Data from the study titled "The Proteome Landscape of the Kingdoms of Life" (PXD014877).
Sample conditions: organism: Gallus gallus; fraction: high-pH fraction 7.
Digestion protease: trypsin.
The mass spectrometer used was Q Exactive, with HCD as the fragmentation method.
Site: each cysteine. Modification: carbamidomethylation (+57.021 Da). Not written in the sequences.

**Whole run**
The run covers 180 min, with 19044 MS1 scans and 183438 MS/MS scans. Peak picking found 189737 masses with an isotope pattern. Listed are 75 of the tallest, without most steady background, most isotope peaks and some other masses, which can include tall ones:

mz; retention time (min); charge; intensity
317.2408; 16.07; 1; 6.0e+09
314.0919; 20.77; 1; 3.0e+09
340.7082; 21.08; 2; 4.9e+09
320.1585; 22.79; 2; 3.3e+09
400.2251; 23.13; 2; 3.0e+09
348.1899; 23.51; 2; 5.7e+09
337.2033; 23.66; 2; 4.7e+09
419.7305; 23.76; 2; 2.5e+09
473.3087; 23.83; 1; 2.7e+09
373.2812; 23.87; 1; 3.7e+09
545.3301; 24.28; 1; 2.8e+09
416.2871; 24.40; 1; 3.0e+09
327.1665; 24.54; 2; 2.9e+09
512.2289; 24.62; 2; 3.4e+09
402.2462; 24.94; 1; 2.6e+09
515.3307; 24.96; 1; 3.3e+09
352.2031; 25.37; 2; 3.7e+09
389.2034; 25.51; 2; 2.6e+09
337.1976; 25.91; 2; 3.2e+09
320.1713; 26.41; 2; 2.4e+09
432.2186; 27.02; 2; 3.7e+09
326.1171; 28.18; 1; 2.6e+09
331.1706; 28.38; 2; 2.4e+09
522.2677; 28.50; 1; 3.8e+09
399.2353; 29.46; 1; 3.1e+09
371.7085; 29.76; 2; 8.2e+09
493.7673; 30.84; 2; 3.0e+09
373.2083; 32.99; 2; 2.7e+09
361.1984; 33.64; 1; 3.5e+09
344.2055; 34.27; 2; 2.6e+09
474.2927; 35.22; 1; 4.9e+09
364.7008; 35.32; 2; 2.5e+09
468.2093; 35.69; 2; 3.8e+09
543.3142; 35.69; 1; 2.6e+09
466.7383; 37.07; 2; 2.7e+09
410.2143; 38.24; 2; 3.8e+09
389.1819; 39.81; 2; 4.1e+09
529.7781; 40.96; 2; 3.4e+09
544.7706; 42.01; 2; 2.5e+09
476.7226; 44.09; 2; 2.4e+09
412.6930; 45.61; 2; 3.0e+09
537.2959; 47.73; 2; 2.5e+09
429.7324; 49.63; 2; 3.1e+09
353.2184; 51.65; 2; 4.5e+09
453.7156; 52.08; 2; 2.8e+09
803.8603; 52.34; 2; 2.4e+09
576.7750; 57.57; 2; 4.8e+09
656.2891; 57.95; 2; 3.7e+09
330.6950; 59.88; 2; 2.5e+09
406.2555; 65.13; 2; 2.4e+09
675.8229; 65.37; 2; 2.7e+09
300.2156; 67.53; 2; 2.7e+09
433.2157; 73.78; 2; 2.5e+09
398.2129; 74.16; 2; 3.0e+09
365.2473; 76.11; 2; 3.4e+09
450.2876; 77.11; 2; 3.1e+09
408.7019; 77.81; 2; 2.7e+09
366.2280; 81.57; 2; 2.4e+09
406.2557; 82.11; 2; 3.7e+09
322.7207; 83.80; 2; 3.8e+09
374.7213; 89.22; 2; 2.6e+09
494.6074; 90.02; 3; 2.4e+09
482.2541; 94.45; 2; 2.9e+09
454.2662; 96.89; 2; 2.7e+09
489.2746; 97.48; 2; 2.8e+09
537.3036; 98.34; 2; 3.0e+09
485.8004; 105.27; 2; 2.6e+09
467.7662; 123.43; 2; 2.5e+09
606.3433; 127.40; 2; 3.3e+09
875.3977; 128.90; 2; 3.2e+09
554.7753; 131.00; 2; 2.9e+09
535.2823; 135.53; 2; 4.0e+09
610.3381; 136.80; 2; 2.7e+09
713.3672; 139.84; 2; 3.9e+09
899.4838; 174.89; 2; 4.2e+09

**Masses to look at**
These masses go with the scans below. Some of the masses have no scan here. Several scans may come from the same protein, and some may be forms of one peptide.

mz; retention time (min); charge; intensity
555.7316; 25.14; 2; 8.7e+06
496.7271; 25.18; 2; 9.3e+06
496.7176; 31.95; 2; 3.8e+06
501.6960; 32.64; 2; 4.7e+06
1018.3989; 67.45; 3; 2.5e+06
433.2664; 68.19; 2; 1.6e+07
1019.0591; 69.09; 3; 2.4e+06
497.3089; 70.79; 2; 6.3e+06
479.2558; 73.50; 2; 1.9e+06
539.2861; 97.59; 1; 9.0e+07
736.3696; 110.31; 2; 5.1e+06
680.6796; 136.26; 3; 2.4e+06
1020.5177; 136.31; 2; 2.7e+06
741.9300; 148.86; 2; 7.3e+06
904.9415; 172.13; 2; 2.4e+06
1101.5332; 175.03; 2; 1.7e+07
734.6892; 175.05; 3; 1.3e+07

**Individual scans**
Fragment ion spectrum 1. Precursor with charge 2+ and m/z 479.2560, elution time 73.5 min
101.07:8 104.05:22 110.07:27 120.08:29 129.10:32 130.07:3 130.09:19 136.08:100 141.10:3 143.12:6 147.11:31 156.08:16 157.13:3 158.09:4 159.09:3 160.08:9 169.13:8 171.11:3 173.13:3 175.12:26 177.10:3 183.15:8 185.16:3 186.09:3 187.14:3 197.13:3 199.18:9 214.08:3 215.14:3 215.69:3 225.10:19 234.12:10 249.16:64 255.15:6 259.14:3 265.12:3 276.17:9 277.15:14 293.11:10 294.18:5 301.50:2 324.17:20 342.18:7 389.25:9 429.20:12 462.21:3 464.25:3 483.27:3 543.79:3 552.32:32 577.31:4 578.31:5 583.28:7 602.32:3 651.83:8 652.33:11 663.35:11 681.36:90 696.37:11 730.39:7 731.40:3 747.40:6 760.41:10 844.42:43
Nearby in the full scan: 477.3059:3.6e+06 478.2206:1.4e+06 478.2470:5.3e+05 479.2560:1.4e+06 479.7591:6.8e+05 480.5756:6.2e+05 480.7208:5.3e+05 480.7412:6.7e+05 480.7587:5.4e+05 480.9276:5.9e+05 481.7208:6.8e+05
Ranking:
1. LYEYITR - high, 95%
Marked peaks: 175.12 is y1, 276.17 is y2, 389.25 is y3, 552.32 is y4, 681.36 is y5, 844.42 is y6, 277.15 is b2, 158.09 is y1-NH3, 663.35 is y5-H2O, 259.14 is b2-H2O, 249.16 is a2, 187.14 is internal IT-CO, 197.13 is internal IT-H2O, 215.14 is internal IT, 265.12 is internal YE-CO, 293.11 is internal YE, 136.08 is Imm-Y

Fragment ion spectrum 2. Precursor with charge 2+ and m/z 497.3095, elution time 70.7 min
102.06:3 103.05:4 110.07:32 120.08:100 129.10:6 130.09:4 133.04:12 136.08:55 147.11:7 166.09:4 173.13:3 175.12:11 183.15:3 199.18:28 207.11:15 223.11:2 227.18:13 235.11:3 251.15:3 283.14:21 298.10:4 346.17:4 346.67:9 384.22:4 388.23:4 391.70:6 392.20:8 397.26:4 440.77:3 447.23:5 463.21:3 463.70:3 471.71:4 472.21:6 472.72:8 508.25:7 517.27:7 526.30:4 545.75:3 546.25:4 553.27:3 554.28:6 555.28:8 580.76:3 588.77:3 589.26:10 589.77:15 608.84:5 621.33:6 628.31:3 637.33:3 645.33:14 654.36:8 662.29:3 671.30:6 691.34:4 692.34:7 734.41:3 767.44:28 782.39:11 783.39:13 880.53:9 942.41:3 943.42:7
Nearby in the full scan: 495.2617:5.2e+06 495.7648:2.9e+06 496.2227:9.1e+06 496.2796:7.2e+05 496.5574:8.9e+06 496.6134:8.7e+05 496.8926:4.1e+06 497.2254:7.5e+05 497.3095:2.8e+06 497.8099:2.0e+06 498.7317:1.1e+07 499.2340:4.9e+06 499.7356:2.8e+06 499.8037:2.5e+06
Ranking:
1. ILLQEHIK - high, 95%
Marked peaks: 147.11 is y1, 397.26 is y3, 526.30 is y4, 654.36 is y5, 767.44 is y6, 384.22 is y6^2, 880.53 is y7, 440.77 is y7^2, 227.18 is b2, 734.41 is b6, 129.10 is y1-H2O, 130.09 is y1-NH3, 637.33 is y5-NH3, 199.18 is a2, 508.25 is internal LQEH, 102.06 is Imm-E, 110.07 is Imm-H
Looks chimeric with: FYSFCHQENVR (3+, m/z 496.22): 175.12 is y1, 388.23 is y3, 517.27 is y4, 645.33 is y5, 782.39 is y6

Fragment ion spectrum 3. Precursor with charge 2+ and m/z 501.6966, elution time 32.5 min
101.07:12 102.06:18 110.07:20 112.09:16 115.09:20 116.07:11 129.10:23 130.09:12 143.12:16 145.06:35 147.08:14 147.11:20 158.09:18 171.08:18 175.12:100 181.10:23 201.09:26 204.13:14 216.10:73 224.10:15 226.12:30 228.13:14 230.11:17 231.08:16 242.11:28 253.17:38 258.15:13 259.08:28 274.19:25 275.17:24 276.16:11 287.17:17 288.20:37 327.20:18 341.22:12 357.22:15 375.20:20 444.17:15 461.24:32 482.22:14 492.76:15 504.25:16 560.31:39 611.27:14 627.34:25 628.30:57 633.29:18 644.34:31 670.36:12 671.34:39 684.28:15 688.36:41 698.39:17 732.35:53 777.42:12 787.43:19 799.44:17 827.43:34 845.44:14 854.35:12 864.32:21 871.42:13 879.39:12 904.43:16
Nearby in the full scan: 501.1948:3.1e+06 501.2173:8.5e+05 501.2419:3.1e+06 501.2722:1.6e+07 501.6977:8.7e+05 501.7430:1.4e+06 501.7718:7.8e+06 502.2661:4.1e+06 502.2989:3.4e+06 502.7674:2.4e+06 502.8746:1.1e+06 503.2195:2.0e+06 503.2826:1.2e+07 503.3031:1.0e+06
Ranking:
1. M[Oxidation]GGEEFCR via the M+1 peak - moderate, 65%
2. something else - very low, 35%
Marked peaks: 175.12 is y1, 482.22 is y3, 611.27 is y4, 854.35 is y7, 158.09 is y1-NH3, 102.06 is Imm-E, 112.09 is Imm-R-NH3

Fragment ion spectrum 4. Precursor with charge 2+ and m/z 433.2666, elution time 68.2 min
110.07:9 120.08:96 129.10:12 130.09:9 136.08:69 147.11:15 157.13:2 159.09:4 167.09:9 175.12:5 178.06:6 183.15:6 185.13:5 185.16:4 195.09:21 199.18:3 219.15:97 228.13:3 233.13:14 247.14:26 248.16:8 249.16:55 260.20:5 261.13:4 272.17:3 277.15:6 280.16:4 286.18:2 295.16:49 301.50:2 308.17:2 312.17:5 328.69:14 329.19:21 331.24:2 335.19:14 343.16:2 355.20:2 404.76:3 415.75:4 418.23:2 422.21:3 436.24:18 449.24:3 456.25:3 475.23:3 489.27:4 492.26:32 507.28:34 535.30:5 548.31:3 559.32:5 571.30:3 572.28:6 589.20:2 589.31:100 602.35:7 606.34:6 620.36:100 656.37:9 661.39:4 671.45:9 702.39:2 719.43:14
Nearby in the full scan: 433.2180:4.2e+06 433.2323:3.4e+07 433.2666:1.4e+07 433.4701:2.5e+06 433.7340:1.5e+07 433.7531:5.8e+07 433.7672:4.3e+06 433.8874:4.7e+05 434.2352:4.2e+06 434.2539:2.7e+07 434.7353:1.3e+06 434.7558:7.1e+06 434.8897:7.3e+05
Ranking:
1. GHLNLALK - very high, 99%
Marked peaks: 147.11 is y1, 260.20 is y2, 331.24 is y3, 671.45 is y6, 404.76 is y7^2, 195.09 is b2, 308.17 is b3, 422.21 is b4, 535.30 is b5, 606.34 is b6, 129.10 is y1-H2O, 130.09 is y1-NH3, 589.31 is b6-NH3, 295.16 is b6-NH3^2, 167.09 is a2, 110.07 is Imm-H

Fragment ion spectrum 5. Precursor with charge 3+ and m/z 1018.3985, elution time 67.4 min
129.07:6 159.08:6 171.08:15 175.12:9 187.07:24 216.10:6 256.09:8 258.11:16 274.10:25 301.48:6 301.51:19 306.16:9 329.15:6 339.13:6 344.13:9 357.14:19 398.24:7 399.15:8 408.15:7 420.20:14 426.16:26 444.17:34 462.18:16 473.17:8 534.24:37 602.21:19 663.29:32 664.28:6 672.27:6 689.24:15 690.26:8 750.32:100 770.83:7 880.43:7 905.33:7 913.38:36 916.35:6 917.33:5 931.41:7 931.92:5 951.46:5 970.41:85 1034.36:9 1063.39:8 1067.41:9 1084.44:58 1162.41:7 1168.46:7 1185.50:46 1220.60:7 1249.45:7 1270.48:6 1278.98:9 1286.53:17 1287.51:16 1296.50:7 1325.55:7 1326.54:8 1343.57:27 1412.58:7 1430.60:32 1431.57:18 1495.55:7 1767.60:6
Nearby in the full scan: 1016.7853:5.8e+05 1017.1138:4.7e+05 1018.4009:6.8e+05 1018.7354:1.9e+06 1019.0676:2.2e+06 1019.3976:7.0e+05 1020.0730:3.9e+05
Ranking:
1. GESTSPMDEESSEEQSGTTNGYSENNMR - very high, 99%
Marked peaks: 175.12 is y1, 306.16 is y2, 420.20 is y3, 534.24 is y4, 663.29 is y5, 750.32 is y6, 913.38 is y7, 970.41 is y8, 1084.44 is y9, 1185.50 is y10, 1286.53 is y11, 1343.57 is y12, 1430.60 is y13, 1296.50 is y23^2, 187.07 is b2, 274.10 is b3, 462.18 is b5, 1063.39 is b10, 1495.55 is b14, 1067.41 is y9-NH3, 1168.46 is y10-NH3, 1325.55 is y12-H2O, 1326.54 is y12-NH3, 1412.58 is y13-H2O, 770.83 is y14-H2O^2, 1287.51 is y23-H2O^2, 256.09 is b3-H2O, 357.14 is b4-H2O, 444.17 is b5-H2O, 672.27 is b7-H2O, 159.08 is a2, 216.10 is internal QS, 258.11 is internal EQ, 344.13 is internal PMD, 473.17 is internal PMDE, 602.21 is internal PMDEE, 689.24 is internal PMDEES

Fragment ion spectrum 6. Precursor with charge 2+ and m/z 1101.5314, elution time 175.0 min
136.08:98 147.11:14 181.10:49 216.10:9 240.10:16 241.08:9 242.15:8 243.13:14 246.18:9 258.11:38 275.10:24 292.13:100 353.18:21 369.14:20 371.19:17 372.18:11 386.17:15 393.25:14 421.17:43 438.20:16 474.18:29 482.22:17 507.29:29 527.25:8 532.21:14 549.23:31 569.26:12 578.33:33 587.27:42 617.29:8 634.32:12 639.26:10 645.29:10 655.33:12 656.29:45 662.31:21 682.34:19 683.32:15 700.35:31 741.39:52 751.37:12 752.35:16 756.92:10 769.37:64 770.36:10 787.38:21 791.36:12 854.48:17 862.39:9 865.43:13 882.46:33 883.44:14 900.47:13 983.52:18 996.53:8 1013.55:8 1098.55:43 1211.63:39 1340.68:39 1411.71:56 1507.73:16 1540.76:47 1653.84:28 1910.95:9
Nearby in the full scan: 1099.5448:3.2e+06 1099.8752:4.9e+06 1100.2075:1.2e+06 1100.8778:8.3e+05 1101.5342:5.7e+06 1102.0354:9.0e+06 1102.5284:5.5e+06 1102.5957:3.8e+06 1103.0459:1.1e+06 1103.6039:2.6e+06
Ranking:
1. YQEQLEAEIDEIYANFVK - very high, 99%
Marked peaks: 147.11 is y1, 246.18 is y2, 393.25 is y3, 507.29 is y4, 578.33 is y5, 741.39 is y6, 854.48 is y7, 983.52 is y8, 1098.55 is y9, 1211.63 is y10, 1340.68 is y11, 1411.71 is y12, 1540.76 is y13, 1653.84 is y14, 1910.95 is y16, 292.13 is b2, 421.17 is b3, 549.23 is b4, 662.31 is b5, 791.36 is b6, 862.39 is b7, 275.10 is b2-NH3, 532.21 is b4-NH3, 645.29 is b5-NH3, 634.32 is a5, 240.10 is internal QE-H2O, 242.15 is internal QL, 243.13 is internal LE, 258.11 is internal QE, 353.18 is internal EQL-H2O, 371.19 is internal EQL, 386.17 is internal QEQ, 136.08 is Imm-Y

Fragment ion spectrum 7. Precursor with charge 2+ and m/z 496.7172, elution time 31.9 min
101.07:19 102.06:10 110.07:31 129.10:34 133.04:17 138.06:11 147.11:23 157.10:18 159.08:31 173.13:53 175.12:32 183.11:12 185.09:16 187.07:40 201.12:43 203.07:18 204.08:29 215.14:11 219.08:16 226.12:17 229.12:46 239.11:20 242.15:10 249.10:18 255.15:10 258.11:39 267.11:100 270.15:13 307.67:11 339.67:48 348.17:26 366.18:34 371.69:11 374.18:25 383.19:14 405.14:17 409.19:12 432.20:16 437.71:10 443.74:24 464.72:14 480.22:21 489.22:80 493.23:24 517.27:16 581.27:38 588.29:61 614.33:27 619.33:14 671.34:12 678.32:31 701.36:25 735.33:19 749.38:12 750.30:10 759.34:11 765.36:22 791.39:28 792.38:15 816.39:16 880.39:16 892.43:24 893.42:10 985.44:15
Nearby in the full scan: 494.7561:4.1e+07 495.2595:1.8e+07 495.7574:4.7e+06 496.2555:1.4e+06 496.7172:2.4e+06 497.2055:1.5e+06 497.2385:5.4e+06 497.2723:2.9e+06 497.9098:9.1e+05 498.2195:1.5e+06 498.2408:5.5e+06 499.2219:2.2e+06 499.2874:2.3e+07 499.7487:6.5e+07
Ranking:
1. DAAM[Oxidation]VGPCR - very high, 99%
Marked peaks: 175.12 is y1, 432.20 is y3, 489.22 is y4, 588.29 is y5, 735.33 is y6, 187.07 is b2, 258.11 is b3, 405.14 is b4, 671.34 is y6-CH4SO, 159.08 is a2, 464.72 is precursor-CH4SO^2, 133.04 is Imm-C(cam)

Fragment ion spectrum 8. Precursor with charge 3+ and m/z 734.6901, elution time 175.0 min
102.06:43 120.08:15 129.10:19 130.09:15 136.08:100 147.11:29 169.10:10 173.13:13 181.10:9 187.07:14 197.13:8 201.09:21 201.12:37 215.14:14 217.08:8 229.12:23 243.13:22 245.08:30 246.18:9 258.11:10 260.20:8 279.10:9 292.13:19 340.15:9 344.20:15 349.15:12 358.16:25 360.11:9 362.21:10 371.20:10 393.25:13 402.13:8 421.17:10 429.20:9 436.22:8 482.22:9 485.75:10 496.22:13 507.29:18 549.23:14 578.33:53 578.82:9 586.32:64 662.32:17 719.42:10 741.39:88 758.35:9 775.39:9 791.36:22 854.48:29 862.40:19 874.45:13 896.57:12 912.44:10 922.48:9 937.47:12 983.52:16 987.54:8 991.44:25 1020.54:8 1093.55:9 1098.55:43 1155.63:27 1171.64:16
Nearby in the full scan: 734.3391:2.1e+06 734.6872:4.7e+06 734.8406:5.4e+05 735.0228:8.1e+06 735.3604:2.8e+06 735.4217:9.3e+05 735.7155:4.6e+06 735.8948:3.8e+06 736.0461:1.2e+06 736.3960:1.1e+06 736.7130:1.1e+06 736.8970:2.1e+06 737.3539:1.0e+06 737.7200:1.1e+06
The same neutral mass as scan 6, in a different charge state and at about the same time. Shared peaks include scan 6's y2, y3, y4, y5, y6, y7, y8 and y9.
Ranking:
1. YQEQLEAEIDEIYANFVK - very high, 99%
Marked peaks: 147.11 is y1, 246.18 is y2, 393.25 is y3, 197.13 is y3^2, 507.29 is y4, 578.33 is y5, 741.39 is y6, 854.48 is y7, 983.52 is y8, 1098.55 is y9, 292.13 is b2, 421.17 is b3, 549.23 is b4, 662.32 is b5, 791.36 is b6, 862.40 is b7, 991.44 is b8, 129.10 is y1-H2O, 130.09 is y1-NH3, 201.09 is internal EA, 201.12 is internal ID-CO, 215.14 is internal LE-CO, 217.08 is internal DE-CO, 229.12 is internal ID, 243.13 is internal LE, 245.08 is internal DE, 258.11 is internal QE, 340.15 is internal EID-H2O, 349.15 is internal YAN, 358.16 is internal EID, 371.20 is internal EQL, 429.20 is internal AEID, 496.22 is internal YANF, 102.06 is Imm-E, 120.08 is Imm-F, 136.08 is Imm-Y

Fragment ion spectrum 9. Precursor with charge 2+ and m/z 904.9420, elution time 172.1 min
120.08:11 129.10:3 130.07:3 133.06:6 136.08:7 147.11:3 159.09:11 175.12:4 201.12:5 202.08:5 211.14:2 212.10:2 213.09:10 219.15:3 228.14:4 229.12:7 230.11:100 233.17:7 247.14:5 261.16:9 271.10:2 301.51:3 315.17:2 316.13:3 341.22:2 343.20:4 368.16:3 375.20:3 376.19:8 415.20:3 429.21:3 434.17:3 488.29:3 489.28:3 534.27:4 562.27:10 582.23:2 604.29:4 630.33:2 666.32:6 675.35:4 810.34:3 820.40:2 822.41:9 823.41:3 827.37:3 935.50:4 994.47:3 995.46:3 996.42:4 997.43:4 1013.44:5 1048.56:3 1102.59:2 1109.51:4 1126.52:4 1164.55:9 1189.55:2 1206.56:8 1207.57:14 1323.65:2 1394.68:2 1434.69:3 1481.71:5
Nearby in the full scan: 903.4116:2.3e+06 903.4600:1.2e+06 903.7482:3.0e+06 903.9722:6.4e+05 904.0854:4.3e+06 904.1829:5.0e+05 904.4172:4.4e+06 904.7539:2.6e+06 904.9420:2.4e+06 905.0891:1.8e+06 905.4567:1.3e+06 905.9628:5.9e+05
Ranking:
1. DLVSACDLLGVGAEYAR - high, 90%
Marked peaks: 175.12 is y1, 666.32 is y6, 822.41 is y8, 935.50 is y9, 1323.65 is y12, 1394.68 is y13, 1481.71 is y14, 229.12 is b2, 201.12 is a2, 136.08 is Imm-Y

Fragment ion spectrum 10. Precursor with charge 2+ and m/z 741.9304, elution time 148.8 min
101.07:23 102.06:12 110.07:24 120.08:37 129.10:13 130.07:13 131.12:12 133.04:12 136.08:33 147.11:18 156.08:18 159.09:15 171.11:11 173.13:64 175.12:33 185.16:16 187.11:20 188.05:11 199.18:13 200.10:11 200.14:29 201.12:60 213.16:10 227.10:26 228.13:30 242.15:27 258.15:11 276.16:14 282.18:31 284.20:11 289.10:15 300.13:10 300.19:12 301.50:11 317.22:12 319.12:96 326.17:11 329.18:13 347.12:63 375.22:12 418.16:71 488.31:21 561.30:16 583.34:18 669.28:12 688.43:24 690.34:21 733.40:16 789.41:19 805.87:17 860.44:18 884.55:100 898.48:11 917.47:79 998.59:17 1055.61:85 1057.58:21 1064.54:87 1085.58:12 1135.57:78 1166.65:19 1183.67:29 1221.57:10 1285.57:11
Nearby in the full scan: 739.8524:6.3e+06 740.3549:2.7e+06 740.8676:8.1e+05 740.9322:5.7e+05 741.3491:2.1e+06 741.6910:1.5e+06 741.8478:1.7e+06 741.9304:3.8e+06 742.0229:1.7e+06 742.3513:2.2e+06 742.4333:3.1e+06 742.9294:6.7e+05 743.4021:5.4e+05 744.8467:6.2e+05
Ranking:
1. VSIQGNPVSILVEK - very high, 99%
Marked peaks: 147.11 is y1, 276.16 is y2, 375.22 is y3, 488.31 is y4, 688.43 is y6, 884.55 is y8, 998.59 is y9, 1055.61 is y10, 1183.67 is y11, 187.11 is b2, 300.19 is b3, 129.10 is y1-H2O, 258.15 is y2-H2O, 1166.65 is y11-NH3, 583.34 is y11-H2O^2, 282.18 is b3-H2O, 300.13 is internal QGN, 101.07 is Imm-Q, 102.06 is Imm-E

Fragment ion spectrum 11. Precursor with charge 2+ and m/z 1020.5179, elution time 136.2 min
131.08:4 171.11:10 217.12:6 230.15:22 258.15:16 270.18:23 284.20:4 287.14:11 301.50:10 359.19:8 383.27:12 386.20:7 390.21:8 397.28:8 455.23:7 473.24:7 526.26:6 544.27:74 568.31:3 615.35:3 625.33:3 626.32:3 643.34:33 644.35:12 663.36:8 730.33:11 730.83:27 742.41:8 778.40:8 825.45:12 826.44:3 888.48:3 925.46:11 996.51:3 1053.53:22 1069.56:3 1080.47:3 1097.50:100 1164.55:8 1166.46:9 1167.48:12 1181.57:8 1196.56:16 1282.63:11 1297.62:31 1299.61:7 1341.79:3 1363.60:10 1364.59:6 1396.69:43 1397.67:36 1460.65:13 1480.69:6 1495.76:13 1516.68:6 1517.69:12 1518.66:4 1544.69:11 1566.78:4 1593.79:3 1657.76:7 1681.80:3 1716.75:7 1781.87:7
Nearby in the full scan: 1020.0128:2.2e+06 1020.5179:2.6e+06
Ranking:
1. VAVLLM[Oxidation]DTQGAFDSQSTIK - very high, 99%
Marked peaks: 663.36 is y6, 778.40 is y7, 925.46 is y8, 996.51 is y9, 1053.53 is y10, 1181.57 is y11, 1282.63 is y12, 1397.67 is y13, 1544.69 is y14, 1657.76 is y15, 171.11 is b2, 270.18 is b3, 383.27 is b4, 1164.55 is y11-NH3, 1480.69 is y14-CH4SO, 284.20 is internal AVL, 287.14 is internal TQG, 397.28 is internal AVLL

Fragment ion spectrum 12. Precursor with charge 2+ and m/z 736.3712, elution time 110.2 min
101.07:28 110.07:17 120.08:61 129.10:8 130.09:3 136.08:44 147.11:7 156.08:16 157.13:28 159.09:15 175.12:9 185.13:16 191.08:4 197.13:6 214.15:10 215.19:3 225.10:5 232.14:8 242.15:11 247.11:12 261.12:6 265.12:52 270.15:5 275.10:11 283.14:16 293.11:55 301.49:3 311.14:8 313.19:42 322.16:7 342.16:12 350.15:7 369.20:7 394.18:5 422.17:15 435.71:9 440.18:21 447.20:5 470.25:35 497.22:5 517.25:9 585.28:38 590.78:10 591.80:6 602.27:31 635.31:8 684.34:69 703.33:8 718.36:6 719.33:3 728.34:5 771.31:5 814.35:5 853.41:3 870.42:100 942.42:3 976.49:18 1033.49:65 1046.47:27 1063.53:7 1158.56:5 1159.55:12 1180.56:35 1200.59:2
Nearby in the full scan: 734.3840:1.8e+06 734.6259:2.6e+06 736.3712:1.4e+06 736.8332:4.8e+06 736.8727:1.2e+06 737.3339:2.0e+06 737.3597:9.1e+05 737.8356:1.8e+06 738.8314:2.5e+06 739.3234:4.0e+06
Ranking:
1. AIQISQQTPYWH - very high, 99%
Marked peaks: 156.08 is y1, 342.16 is y2, 602.27 is y4, 703.33 is y5, 1046.47 is y8, 1159.55 is y9, 185.13 is b2, 313.19 is b3, 814.35 is y6-NH3, 635.31 is y10-H2O^2, 157.13 is a2, 447.20 is internal PYW, 101.07 is Imm-Q, 110.07 is Imm-H, 136.08 is Imm-Y, 159.09 is Imm-W

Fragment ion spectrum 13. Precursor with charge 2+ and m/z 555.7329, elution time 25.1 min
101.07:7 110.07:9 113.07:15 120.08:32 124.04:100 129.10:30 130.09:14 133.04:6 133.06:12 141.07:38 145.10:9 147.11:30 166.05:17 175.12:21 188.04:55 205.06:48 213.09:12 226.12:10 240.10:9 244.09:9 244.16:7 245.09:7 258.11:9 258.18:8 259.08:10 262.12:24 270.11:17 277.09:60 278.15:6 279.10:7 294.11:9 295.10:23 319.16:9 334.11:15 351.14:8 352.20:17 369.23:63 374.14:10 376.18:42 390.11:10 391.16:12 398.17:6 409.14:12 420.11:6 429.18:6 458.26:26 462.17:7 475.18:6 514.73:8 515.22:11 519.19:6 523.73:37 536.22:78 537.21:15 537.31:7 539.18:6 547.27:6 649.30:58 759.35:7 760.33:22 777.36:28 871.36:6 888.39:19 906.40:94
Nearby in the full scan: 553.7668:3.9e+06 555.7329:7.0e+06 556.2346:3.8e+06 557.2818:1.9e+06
Ranking:
1. GM[Oxidation]EQICGGDK - very high, 99%
Marked peaks: 147.11 is y1, 319.16 is y3, 376.18 is y4, 536.22 is y5, 649.30 is y6, 777.36 is y7, 906.40 is y8, 205.06 is b2, 334.11 is b3, 462.17 is b4, 129.10 is y1-H2O, 130.09 is y1-NH3, 519.19 is y5-NH3, 759.35 is y7-H2O, 760.33 is y7-NH3, 888.39 is y8-H2O, 141.07 is b2-CH4SO, 270.11 is b3-CH4SO, 398.17 is b4-CH4SO, 523.73 is precursor-CH4SO^2, 390.11 is internal CGGD, 101.07 is Imm-Q, 133.04 is Imm-C(cam)

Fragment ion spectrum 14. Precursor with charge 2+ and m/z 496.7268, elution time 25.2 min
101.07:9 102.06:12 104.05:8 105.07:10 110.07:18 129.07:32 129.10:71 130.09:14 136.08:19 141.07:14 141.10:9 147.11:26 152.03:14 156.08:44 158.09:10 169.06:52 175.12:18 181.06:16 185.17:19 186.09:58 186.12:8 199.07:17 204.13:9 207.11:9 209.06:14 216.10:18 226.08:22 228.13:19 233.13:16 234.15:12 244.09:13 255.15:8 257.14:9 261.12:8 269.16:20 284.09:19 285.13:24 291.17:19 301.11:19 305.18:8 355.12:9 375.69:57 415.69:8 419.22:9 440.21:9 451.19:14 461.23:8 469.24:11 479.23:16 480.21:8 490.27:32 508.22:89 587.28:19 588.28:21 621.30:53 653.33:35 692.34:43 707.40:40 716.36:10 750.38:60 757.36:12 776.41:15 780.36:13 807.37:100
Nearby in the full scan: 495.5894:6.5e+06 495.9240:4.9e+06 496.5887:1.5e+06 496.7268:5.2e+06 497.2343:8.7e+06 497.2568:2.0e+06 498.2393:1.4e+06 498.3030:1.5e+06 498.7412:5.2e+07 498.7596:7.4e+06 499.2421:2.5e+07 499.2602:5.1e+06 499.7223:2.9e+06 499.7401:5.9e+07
Ranking:
1. GQDALGCGSK - very high, 99%
Marked peaks: 147.11 is y1, 234.15 is y2, 291.17 is y3, 451.19 is y4, 508.22 is y5, 621.30 is y6, 692.34 is y7, 807.37 is y8, 186.09 is b2, 301.11 is b3, 129.10 is y1-H2O, 130.09 is y1-NH3, 169.06 is b2-NH3, 284.09 is b3-NH3, 355.12 is b4-NH3, 158.09 is a2, 101.07 is Imm-Q

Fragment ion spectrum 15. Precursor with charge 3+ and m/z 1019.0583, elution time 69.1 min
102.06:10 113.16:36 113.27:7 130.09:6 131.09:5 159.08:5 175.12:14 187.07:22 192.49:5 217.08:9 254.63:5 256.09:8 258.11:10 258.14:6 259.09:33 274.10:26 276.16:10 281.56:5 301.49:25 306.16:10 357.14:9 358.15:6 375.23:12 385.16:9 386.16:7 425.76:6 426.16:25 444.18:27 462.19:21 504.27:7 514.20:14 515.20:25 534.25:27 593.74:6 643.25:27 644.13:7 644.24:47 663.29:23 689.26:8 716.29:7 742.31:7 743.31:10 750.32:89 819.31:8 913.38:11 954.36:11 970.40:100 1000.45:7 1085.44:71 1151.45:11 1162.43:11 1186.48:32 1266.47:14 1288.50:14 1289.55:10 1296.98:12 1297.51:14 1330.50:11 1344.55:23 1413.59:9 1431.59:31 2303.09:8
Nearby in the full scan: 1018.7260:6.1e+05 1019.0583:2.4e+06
Ranking:
1. GESTSPMDEESSEEQSGTTN[Deamidated]GYSENNMR via the M+1 peak - high, 90%
Marked peaks: 175.12 is y1, 306.16 is y2, 534.25 is y4, 663.29 is y5, 750.32 is y6, 913.38 is y7, 970.40 is y8, 1085.44 is y9, 1186.48 is y10, 593.74 is y10^2, 1344.55 is y12, 1431.59 is y13, 716.29 is y13^2, 187.07 is b2, 274.10 is b3, 462.19 is b5, 1413.59 is y13-H2O, 1288.50 is y23-NH3^2, 256.09 is b3-H2O, 357.14 is b4-H2O, 444.18 is b5-H2O, 159.08 is a2, 217.08 is internal ES, 258.11 is internal EQ, 259.09 is internal EE, 102.06 is Imm-E

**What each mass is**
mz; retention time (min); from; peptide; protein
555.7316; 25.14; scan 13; GM[Oxidation]EQICGGDK; ATL2
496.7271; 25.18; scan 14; GQDALGCGSK; PDCD2L
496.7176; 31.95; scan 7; DAAM[Oxidation]VGPCR; PDCD2L
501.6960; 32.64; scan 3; M[Oxidation]GGEEFCR via the M+1 peak (uncertain); ATL2, if the peptide is right
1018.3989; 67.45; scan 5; GESTSPMDEESSEEQSGTTNGYSENNMR; SUZ12
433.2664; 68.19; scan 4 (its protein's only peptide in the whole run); GHLNLALK; SYTL1 (rests on one peptide)
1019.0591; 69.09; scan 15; GESTSPMDEESSEEQSGTTN[Deamidated]GYSENNMR via the M+1 peak; SUZ12
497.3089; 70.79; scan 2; ILLQEHIK; ATL2
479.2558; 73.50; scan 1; LYEYITR; TOP3B
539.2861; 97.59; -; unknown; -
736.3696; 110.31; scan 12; AIQISQQTPYWH; MAU2
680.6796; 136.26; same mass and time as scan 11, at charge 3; VAVLLM[Oxidation]DTQGAFDSQSTIK; ATL2
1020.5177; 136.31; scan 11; VAVLLM[Oxidation]DTQGAFDSQSTIK; ATL2
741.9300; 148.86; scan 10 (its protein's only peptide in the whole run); VSIQGNPVSILVEK; Complement C3 (A0A8V0X8L8) (rests on one peptide)
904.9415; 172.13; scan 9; DLVSACDLLGVGAEYAR; MAU2
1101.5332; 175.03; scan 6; YQEQLEAEIDEIYANFVK; ATL2
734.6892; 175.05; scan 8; YQEQLEAEIDEIYANFVK; ATL2

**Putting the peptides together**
- Scans 2, 6, 8, 11 and 13: 4 peptides of Atlastin GTPase 2 (ATL2, A0A8V0YZF6). These scans cover residues 99-106, 183-201, 413-422 and 460-477 of its 599 residues. Scan 3 may belong here too.
- Scans 7 and 14: 2 peptides of Programmed cell death protein 2-like (PDCD2L, Q5ZID2). These scans cover residues 14-22 and 107-116 of its 379 residues.
- Scans 9 and 12: 2 peptides of MAU2 chromatid cohesion factor homolog (MAU2, Q9Y6X3, Homo sapiens). These scans cover residues 133-144 and 160-176 of its 613 residues.